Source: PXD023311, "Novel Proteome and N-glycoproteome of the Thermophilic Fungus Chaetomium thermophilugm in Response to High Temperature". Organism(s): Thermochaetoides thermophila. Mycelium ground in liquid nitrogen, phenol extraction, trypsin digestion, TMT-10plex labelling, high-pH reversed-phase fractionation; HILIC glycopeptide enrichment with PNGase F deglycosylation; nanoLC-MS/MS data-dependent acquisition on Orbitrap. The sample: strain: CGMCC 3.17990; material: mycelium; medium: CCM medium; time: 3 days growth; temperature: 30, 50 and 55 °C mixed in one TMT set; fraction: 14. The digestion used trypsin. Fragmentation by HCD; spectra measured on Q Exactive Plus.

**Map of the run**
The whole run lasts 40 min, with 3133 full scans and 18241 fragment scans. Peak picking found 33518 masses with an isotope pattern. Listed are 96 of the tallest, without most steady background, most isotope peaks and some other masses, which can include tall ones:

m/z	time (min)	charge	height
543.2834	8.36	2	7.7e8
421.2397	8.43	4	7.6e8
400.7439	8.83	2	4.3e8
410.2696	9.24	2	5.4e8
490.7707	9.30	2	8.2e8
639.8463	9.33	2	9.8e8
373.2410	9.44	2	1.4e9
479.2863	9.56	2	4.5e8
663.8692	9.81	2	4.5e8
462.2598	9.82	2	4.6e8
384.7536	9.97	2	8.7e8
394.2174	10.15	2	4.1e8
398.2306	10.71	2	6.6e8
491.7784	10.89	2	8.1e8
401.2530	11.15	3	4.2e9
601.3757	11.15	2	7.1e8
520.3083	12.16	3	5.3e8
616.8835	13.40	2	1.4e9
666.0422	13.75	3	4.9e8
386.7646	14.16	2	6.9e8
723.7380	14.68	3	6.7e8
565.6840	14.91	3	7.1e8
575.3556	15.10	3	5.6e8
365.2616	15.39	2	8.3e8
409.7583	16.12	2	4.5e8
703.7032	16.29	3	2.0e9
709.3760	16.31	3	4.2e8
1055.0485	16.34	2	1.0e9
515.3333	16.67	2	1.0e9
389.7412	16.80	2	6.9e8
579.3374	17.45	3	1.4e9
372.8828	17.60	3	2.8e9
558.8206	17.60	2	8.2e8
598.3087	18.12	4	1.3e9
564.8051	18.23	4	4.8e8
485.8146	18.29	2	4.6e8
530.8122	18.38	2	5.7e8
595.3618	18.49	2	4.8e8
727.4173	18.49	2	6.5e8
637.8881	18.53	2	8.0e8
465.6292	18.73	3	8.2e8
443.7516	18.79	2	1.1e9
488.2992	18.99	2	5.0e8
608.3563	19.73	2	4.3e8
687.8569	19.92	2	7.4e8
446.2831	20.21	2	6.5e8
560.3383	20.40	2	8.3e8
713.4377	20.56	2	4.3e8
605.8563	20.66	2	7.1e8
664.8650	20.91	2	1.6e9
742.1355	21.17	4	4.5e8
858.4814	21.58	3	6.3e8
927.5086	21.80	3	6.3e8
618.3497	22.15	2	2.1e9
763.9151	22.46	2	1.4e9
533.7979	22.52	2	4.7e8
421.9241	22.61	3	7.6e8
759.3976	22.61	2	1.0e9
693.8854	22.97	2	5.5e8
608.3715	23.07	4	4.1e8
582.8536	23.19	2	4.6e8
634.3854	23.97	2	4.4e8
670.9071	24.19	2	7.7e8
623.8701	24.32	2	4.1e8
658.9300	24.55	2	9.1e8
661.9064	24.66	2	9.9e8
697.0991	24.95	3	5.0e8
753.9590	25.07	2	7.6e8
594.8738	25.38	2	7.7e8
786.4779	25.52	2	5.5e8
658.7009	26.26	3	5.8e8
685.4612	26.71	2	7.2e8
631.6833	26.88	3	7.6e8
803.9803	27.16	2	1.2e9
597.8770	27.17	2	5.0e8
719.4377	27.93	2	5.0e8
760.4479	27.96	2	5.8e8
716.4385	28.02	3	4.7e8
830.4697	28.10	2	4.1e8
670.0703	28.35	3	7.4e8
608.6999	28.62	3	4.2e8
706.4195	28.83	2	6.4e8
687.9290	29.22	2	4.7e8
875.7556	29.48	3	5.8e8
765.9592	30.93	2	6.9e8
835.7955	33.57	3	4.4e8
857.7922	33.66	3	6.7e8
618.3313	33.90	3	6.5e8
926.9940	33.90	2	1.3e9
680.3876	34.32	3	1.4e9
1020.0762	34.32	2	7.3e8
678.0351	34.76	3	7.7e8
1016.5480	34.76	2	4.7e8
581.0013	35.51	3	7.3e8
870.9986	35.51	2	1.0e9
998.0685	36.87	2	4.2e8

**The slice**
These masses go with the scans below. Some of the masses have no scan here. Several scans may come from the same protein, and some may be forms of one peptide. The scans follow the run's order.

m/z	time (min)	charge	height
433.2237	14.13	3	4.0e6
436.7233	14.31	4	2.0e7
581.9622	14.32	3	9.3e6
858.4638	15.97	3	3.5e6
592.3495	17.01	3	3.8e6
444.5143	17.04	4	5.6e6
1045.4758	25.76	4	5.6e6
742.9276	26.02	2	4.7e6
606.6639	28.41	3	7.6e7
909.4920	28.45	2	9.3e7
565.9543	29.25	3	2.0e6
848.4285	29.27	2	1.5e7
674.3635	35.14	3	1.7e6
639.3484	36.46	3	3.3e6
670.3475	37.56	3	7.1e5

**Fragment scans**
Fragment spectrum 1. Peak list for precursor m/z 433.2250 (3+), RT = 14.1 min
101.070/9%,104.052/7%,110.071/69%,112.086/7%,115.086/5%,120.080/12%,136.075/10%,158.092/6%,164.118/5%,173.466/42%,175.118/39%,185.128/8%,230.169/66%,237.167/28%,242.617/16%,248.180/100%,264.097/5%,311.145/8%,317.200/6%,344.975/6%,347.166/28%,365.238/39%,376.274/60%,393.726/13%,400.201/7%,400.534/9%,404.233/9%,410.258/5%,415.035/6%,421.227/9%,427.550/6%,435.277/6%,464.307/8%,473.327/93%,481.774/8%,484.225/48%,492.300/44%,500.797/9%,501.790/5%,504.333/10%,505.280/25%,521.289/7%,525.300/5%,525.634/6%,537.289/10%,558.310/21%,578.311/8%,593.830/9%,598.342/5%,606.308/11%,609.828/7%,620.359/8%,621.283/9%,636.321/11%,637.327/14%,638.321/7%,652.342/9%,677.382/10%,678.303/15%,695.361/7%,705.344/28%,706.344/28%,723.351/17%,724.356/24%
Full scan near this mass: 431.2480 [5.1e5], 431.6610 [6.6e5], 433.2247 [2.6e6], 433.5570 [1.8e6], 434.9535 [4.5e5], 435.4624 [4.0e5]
Proposed sequence: [+229.1629]-VYQGHHGDR
Chance of being right: 0.99
Other contenders: n/a
Source protein: NADH-ubiquinone oxidoreductase 78 kDa subunit, mitochondrial (CTHT_0005960, G0RYA1, Chaetomium thermophilum)
Peak identities: imm Q (101.070), imm H (110.071), imm R-NH3 (112.086), imm Y (136.075), y1-NH3 (158.092), y1 (175.118), cleaved tag (230.169), y4^2+ (242.617), y5^2+ (311.145), y3 (347.166), p-NH3^3+ (427.550), a2 (464.307), y4 (484.225), b2 (492.300), b3 (620.359), y5 (621.283), b4 (677.382), y6 (678.303)

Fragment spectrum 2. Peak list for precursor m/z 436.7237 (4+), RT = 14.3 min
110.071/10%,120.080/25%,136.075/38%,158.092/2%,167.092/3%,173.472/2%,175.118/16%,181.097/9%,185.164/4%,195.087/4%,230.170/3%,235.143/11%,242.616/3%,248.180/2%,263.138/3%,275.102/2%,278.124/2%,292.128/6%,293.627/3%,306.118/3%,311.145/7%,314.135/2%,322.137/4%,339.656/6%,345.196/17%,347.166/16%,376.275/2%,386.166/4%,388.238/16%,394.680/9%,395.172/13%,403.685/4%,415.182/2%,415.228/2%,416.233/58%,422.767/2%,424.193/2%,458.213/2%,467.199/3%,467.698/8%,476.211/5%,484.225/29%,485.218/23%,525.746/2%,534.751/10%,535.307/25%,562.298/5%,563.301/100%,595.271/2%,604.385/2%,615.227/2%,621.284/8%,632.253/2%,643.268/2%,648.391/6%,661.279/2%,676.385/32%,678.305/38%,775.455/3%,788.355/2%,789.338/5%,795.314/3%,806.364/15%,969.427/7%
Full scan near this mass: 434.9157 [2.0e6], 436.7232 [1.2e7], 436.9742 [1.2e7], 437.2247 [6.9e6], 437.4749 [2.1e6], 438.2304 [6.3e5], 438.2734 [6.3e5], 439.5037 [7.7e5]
Relative to scan 1, the neutral mass is about 446.21 Da heavier. The peaks in common include that scan's y1, y3, y4, y4^2+, y5, y5^2+ and y6.
Proposed sequence: [+229.1629]-DAFIVYQGHHGDR
Chance of being right: 0.99
Other contenders: n/a
Source protein: NADH-ubiquinone oxidoreductase 78 kDa subunit, mitochondrial (CTHT_0005960, G0RYA1, Chaetomium thermophilum)
Peak identities: imm H (110.071), imm F (120.080), imm Y (136.075), y1-NH3 (158.092), int. GH-CO (167.092), y1 (175.118), int. GH (195.087), cleaved tag (230.170), int. VY-CO (235.143), y4^2+ (242.616), int. VY (263.138), int. YQ (292.128), y5^2+ (311.145), y6^2+ (339.656), b1 (345.196), y3 (347.166), a2 (388.238), y7-H2O^2+ (394.680), y7-NH3^2+ (395.172), y7^2+ (403.685), b2 (416.233), y4-NH3 (467.199), y8-H2O^2+ (476.211), y4 (484.225), y8^2+ (485.218), y9-H2O^2+ (525.746), y9^2+ (534.751), a3 (535.307), b3 (563.301), y5 (621.284), a4 (648.391), y6-NH3 (661.279), b4 (676.385), y6 (678.305), b5 (775.455), y7-H2O (788.355), y7-NH3 (789.338), y7 (806.364), y8 (969.427)

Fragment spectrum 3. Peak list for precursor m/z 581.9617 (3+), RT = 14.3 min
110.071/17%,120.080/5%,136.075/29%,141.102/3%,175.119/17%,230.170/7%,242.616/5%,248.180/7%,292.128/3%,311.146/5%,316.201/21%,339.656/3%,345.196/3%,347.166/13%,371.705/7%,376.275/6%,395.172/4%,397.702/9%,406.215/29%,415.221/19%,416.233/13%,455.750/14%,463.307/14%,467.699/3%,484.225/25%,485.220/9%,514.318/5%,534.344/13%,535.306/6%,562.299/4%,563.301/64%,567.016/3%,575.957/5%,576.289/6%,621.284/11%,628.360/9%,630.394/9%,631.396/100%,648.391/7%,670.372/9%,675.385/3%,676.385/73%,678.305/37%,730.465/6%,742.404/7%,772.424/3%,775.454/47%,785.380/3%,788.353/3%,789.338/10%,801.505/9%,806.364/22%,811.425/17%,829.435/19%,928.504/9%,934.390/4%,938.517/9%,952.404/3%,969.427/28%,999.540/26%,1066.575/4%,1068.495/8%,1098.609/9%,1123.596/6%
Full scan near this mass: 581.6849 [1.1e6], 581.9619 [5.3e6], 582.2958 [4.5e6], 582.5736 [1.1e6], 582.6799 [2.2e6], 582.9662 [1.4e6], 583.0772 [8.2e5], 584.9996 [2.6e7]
Same neutral mass as scan 2, in a different charge state and at about the same time. The peaks in common include that scan's y4^2+, y5, y5^2+, y6, y6^2+, y7, y8 and y8^2+.
Proposed sequence: [+229.1629]-DAFIVYQGHHGDR
Chance of being right: 0.99
Other contenders: n/a
Source protein: NADH-ubiquinone oxidoreductase 78 kDa subunit, mitochondrial (CTHT_0005960, G0RYA1, Chaetomium thermophilum)
Peak identities: imm H (110.071), imm F (120.080), imm Y (136.075), y1 (175.119), cleaved tag (230.170), y4^2+ (242.616), int. YQ (292.128), y5^2+ (311.146), y6^2+ (339.656), b1 (345.196), y3 (347.166), y7-NH3^2+ (395.172), b2 (416.233), y4 (484.225), y8^2+ (485.220), a3 (535.306), b3 (563.301), p-H2O^3+ (575.957), p-NH3^3+ (576.289), y5 (621.284), a4 (648.391), b4 (676.385), y6 (678.305), b5 (775.454), b12^2+ (785.380), y7-H2O (788.353), y7-NH3 (789.338), y7 (806.364), b6 (938.517), y8-NH3 (952.404), y8 (969.427), b7 (1066.575), y9 (1068.495), b8 (1123.596)

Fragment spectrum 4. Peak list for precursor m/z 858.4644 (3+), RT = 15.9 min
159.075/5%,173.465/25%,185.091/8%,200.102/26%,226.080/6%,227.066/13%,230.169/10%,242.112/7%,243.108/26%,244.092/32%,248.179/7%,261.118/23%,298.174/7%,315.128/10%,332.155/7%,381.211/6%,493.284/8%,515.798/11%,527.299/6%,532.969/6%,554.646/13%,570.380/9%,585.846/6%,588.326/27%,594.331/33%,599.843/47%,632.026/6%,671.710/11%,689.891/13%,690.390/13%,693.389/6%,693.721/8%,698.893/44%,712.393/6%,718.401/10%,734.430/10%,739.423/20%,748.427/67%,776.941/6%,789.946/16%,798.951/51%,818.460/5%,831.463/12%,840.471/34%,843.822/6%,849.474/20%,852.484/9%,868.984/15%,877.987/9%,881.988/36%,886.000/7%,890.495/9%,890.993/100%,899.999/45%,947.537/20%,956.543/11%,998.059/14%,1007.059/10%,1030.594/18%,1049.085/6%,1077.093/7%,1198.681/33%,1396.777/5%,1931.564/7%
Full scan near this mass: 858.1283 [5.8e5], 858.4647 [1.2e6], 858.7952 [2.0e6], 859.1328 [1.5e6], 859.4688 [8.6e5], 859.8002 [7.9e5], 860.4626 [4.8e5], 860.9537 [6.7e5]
Proposed sequence: [+229.1629]-K[+229.1629]E[+57.0215]EQPAPTVTTTITTGAAQN
Chance of being right: 0.35
Other contenders: [+229.1629]-K[+229.1629]EE[+57.0215]QPAPTVTTTITTGAAQN - 0.35; other - 0.30
Positional isomers that this scan does not fully resolve.
Source protein: Uncharacterized protein (CTHT_0021640, G0S3L0, Chaetomium thermophilum), if the peptide is right
Peak identities, taking the likeliest candidate: int. TG (159.075), int. AQ (200.102), cleaved tag (230.169), y2-H2O (243.108), y2-NH3 (244.092), y2 (261.118), int. PTV (298.174), y3-NH3 (315.128), y3 (332.155), b4^2+ (515.798), b6^2+ (599.843), b8-H2O^2+ (689.891), b8-H2O^2+ 13C (690.390), b8^2+ (698.893), b9-H2O^2+ (739.423), b9^2+ (748.427), b10-H2O^2+ (789.946), b10^2+ (798.951), b11-H2O^2+ (840.471), b11^2+ (849.474), b12-H2O^2+ (890.993), b12^2+ (899.999), b13-H2O^2+ (947.537), b13^2+ (956.543), b14-H2O^2+ (998.059), b14^2+ (1007.059), b4 (1030.594), b16-H2O^2+ (1077.093), b6 (1198.681), b8 (1396.777)

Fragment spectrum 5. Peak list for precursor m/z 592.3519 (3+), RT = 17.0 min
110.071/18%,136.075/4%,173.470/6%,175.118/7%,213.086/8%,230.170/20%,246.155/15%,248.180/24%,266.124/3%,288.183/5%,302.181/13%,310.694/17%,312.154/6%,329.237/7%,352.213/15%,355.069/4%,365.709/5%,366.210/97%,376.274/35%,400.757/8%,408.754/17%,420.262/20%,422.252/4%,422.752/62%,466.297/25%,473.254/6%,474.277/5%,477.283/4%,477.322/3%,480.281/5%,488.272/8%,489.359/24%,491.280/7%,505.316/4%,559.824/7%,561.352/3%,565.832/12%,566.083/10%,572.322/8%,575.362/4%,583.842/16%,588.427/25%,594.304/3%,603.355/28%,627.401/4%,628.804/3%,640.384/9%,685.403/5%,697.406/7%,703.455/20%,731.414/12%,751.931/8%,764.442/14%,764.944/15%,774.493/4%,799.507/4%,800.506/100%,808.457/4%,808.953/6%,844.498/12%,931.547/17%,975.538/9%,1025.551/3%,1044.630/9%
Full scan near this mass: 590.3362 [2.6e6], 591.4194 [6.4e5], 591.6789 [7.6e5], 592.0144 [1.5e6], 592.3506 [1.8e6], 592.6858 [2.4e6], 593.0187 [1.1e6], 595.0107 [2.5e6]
Proposed sequence: [+229.1629]-VHHQLMPDVLK[+229.1629]
Chance of being right: 0.99
Other contenders: n/a
Source protein: Gamma-glutamyltranspeptidase-like protein (CTHT_0004630, G0RXX5, Chaetomium thermophilum)
Peak identities: imm H (110.071), int. PD (213.086), cleaved tag (230.170), int. HQ (266.124), b3^2+ (302.181), int. PDV (312.154), b1 (329.237), b4^2+ (366.210), y1 (376.274), y5^2+ (400.757), b5^2+ (422.752), b2 (466.297), b6^2+ (488.272), y2 (489.359), a3 (575.362), y3 (588.427), b3 (603.355), y4 (703.455), b4 (731.414), y5 (800.506), b5 (844.498), y6 (931.547), b6 (975.538), y7 (1044.630)

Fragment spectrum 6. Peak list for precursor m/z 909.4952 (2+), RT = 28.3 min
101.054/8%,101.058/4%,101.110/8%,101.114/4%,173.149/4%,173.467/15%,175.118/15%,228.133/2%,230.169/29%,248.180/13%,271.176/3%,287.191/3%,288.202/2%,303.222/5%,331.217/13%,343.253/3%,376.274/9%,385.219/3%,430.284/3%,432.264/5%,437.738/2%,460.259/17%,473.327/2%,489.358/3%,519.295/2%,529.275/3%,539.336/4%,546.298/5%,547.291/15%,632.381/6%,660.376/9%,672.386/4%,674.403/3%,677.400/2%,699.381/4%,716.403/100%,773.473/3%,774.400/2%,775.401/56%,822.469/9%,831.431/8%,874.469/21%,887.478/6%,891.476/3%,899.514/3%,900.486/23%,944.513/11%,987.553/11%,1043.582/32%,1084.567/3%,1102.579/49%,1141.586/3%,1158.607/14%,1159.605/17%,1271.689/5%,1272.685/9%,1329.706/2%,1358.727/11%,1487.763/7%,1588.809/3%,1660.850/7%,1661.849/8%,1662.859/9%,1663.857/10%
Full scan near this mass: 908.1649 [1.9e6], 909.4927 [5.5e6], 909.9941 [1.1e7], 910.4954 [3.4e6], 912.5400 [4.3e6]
Proposed sequence: [+229.1629]-TESIDVLDGLGSNIR
Chance of being right: 0.99
Other contenders: n/a
Source protein: NADH-ubiquinone oxidoreductase 78 kDa subunit, mitochondrial (CTHT_0005960, G0RYA1, Chaetomium thermophilum)
Peak identities: y1 (175.118), int. NI (228.133), cleaved tag (230.169), y2-NH3 (271.176), y2 (288.202), a1 (303.222), b1 (331.217), y3-NH3 (385.219), a2 (432.264), b2 (460.259), a3 (519.295), b3-H2O (529.275), y5 (546.298), b3 (547.291), a4 (632.381), b4 (660.376), y7-NH3 (699.381), y7 (716.403), b5 (775.401), y8 (831.431), b6 (874.469), p-H2O^2+ (900.486), y9 (944.513), b7 (987.553), y10 (1043.582), b8-H2O (1084.567), b8 (1102.579), b9-H2O (1141.586), y11 (1158.607), b9 (1159.605), y12 (1271.689), b10 (1272.685), b11 (1329.706), y13 (1358.727), y14 (1487.763)

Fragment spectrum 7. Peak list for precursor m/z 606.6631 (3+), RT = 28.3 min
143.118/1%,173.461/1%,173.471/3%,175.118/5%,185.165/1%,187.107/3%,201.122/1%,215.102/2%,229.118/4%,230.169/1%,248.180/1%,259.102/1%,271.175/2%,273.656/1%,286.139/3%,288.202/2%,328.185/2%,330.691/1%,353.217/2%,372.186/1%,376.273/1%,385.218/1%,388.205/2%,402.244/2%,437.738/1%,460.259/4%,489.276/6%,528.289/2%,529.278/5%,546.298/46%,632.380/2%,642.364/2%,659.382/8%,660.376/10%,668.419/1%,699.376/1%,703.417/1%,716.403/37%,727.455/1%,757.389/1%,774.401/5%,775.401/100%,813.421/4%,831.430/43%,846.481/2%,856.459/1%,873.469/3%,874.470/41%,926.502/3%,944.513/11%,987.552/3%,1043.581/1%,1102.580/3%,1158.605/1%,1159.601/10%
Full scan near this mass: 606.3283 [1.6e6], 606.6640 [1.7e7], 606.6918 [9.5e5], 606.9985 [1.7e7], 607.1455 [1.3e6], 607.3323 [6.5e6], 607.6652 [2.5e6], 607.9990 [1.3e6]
Same neutral mass as scan 6, in a different charge state and at about the same time. Recurring here: that scan's y1, y2, y5, y7, y8, y9, y10 and y11.
Proposed sequence: [+229.1629]-TESIDVLDGLGSNIR
Chance of being right: 0.99
Other contenders: n/a
Source protein: NADH-ubiquinone oxidoreductase 78 kDa subunit, mitochondrial (CTHT_0005960, G0RYA1, Chaetomium thermophilum)
Peak identities: y1 (175.118), int. DV-CO (187.107), int. SI (201.122), int. DV (215.102), int. ID (229.118), cleaved tag (230.169), int. GSN (259.102), y2-NH3 (271.175), int. LDG (286.139), y2 (288.202), int. IDV (328.185), int. LGSN (372.186), y3-NH3 (385.218), y3 (402.244), b2 (460.259), y4 (489.276), y5-H2O (528.289), b3-H2O (529.278), y5 (546.298), a4 (632.380), b4-H2O (642.364), y6 (659.382), b4 (660.376), y7-NH3 (699.376), y7 (716.403), b5-H2O (757.389), b5 (775.401), y8-H2O (813.421), y8 (831.430), b6-H2O (856.459), b6 (874.470), y9-H2O (926.502), y9 (944.513), b7 (987.552), y10 (1043.581), b8 (1102.580), y11 (1158.605), b9 (1159.601)

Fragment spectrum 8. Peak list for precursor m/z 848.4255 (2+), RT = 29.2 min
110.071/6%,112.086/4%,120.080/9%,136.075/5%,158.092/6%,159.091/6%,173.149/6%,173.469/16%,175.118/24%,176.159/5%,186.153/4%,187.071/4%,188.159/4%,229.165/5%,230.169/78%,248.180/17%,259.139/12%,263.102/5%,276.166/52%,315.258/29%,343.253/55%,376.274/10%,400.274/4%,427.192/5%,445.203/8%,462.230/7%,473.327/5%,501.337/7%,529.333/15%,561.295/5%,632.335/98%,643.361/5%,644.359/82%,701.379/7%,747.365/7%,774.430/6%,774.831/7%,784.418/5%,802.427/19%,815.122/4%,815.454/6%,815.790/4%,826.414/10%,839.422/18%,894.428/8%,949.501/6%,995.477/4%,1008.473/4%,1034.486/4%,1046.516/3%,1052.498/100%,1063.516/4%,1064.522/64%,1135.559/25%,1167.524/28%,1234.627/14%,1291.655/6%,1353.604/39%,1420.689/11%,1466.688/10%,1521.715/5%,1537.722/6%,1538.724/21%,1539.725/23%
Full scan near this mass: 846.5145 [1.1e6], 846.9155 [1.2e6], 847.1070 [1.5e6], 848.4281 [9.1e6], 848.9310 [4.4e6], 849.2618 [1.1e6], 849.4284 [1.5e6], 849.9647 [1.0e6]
Proposed sequence: [+229.1629]-LWDGTFDAVGETR
Chance of being right: 0.99
Other contenders: n/a
Source protein: Gamma-glutamyltranspeptidase-like protein (CTHT_0004630, G0RXX5, Chaetomium thermophilum)
Peak identities: imm R-NH3 (112.086), imm F (120.080), y1-NH3 (158.092), imm W (159.091), y1 (175.118), int. DA (187.071), cleaved tag (230.169), y2-NH3 (259.139), int. FD (263.102), y2 (276.166), a1 (315.258), b1 (343.253), y4-NH3 (445.203), y4 (462.230), a2 (501.337), b2 (529.333), y5 (561.295), y6 (632.335), b3 (644.359), b4 (701.379), y7 (747.365), a5 (774.430), b5-H2O (784.418), b5 (802.427), p-H2O^2+ (839.422), y8 (894.428), b6 (949.501), y9 (995.477), y10-H2O (1034.486), b7-H2O (1046.516), y10 (1052.498), b7 (1064.522), b8 (1135.559), y11 (1167.524), b9 (1234.627), b10 (1291.655), y12 (1353.604), b11 (1420.689)

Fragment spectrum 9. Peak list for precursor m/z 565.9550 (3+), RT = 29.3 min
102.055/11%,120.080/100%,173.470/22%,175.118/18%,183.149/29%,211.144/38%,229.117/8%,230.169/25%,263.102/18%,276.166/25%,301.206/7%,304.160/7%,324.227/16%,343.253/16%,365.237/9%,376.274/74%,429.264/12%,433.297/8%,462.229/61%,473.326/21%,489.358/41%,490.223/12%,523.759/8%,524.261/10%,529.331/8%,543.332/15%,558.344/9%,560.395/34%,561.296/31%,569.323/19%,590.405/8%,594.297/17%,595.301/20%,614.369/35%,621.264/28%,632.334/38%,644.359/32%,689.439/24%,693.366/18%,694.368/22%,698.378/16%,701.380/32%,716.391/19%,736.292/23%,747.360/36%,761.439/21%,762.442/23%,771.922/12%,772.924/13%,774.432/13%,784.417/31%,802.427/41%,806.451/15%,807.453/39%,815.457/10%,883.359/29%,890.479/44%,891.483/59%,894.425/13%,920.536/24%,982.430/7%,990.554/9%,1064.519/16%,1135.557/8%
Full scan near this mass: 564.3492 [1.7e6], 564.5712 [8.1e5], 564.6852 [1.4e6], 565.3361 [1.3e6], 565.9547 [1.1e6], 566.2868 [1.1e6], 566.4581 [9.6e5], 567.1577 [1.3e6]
The same neutral mass as scan 8, at another charge and at about the same time. The peaks in common include that scan's b8, y1, y2, y4, y5, y6, y7 and y8.
Proposed sequence: [+229.1629]-LWDGTFDAVGETR
Chance of being right: 0.99
Other contenders: n/a
Source protein: Gamma-glutamyltranspeptidase-like protein (CTHT_0004630, G0RXX5, Chaetomium thermophilum)
Peak identities: imm E (102.055), imm F (120.080), y1 (175.118), cleaved tag (230.169), y2 (276.166), b1 (343.253), y4 (462.229), b2 (529.331), y5 (561.296), y6 (632.334), b3 (644.359), b4 (701.380), y7 (747.360), a5 (774.432), b5-H2O (784.417), b5 (802.427), y8 (894.425), b7 (1064.519), b8 (1135.557)

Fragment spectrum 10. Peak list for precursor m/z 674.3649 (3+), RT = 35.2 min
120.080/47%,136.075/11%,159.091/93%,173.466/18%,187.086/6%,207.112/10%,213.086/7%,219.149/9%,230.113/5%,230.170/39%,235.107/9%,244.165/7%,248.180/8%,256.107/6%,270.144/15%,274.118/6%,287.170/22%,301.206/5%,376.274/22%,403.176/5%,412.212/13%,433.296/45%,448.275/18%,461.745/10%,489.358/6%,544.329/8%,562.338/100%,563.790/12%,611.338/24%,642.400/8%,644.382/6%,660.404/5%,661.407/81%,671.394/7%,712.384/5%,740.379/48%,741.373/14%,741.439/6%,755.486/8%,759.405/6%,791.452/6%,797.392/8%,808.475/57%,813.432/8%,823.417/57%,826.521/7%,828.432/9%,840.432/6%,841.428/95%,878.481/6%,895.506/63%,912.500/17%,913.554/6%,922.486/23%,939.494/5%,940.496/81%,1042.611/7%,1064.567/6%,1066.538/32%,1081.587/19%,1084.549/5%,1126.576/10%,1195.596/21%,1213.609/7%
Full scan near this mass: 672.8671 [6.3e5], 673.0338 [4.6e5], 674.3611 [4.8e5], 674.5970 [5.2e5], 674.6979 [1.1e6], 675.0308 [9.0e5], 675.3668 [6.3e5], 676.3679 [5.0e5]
Proposed sequence: [+229.1629]-AFYETVWSFVE[+57.0215]K[+229.1629]
Chance of being right: 0.90
Other contenders: n/a
Source protein: NADH-ubiquinone oxidoreductase 78 kDa subunit, mitochondrial (CTHT_0005960, G0RYA1, Chaetomium thermophilum)
Peak identities: imm F (120.080), imm Y (136.075), imm W (159.091), int. SF-CO (207.112), cleaved tag (230.170), int. SF (235.107), int. WS-H2O (256.107), int. WS (274.118), b1 (301.206), y1 (376.274), b2 (448.275), y2-H2O (544.329), y2 (562.338), b3 (611.338), y3-NH3 (644.382), y3 (661.407), a4 (712.384), b4 (740.379), y4-NH3 (791.452), y4 (808.475), a5 (813.432), b5-H2O (823.417), b5 (841.428), y5-NH3 (878.481), y5 (895.506), a6 (912.500), b6-H2O (922.486), b6 (940.496), y6-NH3 (1064.567), y6 (1081.587), b7 (1126.576), b8-H2O (1195.596), b8 (1213.609)

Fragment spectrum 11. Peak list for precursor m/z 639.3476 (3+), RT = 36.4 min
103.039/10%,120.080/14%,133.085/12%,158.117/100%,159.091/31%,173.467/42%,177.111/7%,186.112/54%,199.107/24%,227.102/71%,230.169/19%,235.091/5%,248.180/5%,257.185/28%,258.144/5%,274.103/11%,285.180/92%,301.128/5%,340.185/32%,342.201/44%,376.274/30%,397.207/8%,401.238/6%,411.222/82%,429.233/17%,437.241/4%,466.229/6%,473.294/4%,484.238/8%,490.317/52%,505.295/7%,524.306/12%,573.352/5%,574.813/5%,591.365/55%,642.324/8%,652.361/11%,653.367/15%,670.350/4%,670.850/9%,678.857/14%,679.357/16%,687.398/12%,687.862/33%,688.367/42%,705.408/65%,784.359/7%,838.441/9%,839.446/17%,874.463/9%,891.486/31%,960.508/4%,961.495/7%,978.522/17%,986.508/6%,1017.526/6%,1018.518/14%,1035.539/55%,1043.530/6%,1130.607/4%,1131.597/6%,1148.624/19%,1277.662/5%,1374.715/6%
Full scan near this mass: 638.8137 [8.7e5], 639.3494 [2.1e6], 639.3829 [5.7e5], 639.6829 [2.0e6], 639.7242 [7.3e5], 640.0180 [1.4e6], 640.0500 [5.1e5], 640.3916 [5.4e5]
Proposed sequence: unknown

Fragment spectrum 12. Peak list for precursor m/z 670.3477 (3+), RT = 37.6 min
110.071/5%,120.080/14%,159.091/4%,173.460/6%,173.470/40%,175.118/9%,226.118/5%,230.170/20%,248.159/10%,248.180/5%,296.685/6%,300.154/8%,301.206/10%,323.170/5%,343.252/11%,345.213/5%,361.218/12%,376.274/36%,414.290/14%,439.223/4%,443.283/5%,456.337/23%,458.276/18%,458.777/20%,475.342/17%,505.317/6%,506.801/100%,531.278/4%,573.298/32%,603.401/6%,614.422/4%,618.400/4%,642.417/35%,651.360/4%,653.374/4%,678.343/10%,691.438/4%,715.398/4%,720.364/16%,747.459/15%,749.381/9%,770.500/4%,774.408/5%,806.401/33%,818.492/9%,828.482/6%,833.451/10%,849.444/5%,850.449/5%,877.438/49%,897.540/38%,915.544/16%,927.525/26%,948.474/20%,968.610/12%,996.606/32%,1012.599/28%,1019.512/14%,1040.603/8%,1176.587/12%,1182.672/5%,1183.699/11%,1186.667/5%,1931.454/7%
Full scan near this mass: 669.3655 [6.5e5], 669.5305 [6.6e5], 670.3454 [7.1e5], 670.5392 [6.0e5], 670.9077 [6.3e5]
Proposed sequence: [+229.1629]-DWFAGAIADLFPDVSR
Chance of being right: 0.99
Other contenders: n/a
Source protein: Putative 20S pre-rRNA protein (CTHT_0041360, G0SA85, Chaetomium thermophilum)
Peak identities: imm F (120.080), imm W (159.091), y1 (175.118), cleaved tag (230.170), int. IAD (300.154), y3 (361.218), b2 (531.278), y5 (573.298), b3 (678.343), y6 (720.364), b4 (749.381), b5 (806.401), y7 (833.451), a6 (849.444), a6 13C (850.449), b6 (877.438), y8 (948.474), y9 (1019.512), b9 (1176.587)
Apparently also in the isolation window: [+229.1629]-IIWPTGVPPAGSQVK[+229.1629] (3+, m/z 670.07): y1 (376.274), b2 (456.337), y2 (475.342), y3 (603.401), b3 (642.417), y5 (747.459), y6 (818.492), b6 (897.540), y7 (915.544), b7 (996.606), y8 (1012.599)

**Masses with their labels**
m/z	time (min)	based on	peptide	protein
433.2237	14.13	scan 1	[+229.1629]-VYQGHHGDR	NADH-ubiquinone oxidoreductase 78 kDa subunit, mitochondrial (G0RYA1)
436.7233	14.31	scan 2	[+229.1629]-DAFIVYQGHHGDR	NADH-ubiquinone oxidoreductase 78 kDa subunit, mitochondrial (G0RYA1)
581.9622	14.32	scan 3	[+229.1629]-DAFIVYQGHHGDR	NADH-ubiquinone oxidoreductase 78 kDa subunit, mitochondrial (G0RYA1)
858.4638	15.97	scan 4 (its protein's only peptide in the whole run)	[+229.1629]-K[+229.1629]E[+57.0215]EQPAPTVTTTITTGAAQN (only a guess)	Uncharacterized protein (G0S3L0), if the peptide is right (rests on one peptide)
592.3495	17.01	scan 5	[+229.1629]-VHHQLMPDVLK[+229.1629]	Gamma-glutamyltranspeptidase-like protein (G0RXX5)
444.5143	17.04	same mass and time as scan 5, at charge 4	[+229.1629]-VHHQLMPDVLK[+229.1629]	Gamma-glutamyltranspeptidase-like protein (G0RXX5)
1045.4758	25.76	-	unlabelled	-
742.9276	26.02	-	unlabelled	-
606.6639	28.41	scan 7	[+229.1629]-TESIDVLDGLGSNIR	NADH-ubiquinone oxidoreductase 78 kDa subunit, mitochondrial (G0RYA1)
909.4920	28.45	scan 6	[+229.1629]-TESIDVLDGLGSNIR	NADH-ubiquinone oxidoreductase 78 kDa subunit, mitochondrial (G0RYA1)
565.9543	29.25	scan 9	[+229.1629]-LWDGTFDAVGETR	Gamma-glutamyltranspeptidase-like protein (G0RXX5)
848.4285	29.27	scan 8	[+229.1629]-LWDGTFDAVGETR	Gamma-glutamyltranspeptidase-like protein (G0RXX5)
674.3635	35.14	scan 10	[+229.1629]-AFYETVWSFVE[+57.0215]K[+229.1629]	NADH-ubiquinone oxidoreductase 78 kDa subunit, mitochondrial (G0RYA1)
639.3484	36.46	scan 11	unlabelled	-
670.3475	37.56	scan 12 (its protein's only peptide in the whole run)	[+229.1629]-DWFAGAIADLFPDVSR	Putative 20S pre-rRNA protein (G0SA85) (rests on one peptide)

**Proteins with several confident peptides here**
- Scans 1, 2, 3, 6, 7 and 10: 4 peptides of NADH-ubiquinone oxidoreductase 78 kDa subunit, mitochondrial (CTHT_0005960, G0RYA1, Chaetomium thermophilum). These scans cover residues 260-274, 501-512 and 573-585 of its 750 residues.
- Scans 5, 8 and 9: 2 peptides of Gamma-glutamyltranspeptidase-like protein (CTHT_0004630, G0RXX5, Chaetomium thermophilum). These scans cover residues 474-484 and 520-532 of its 541 residues.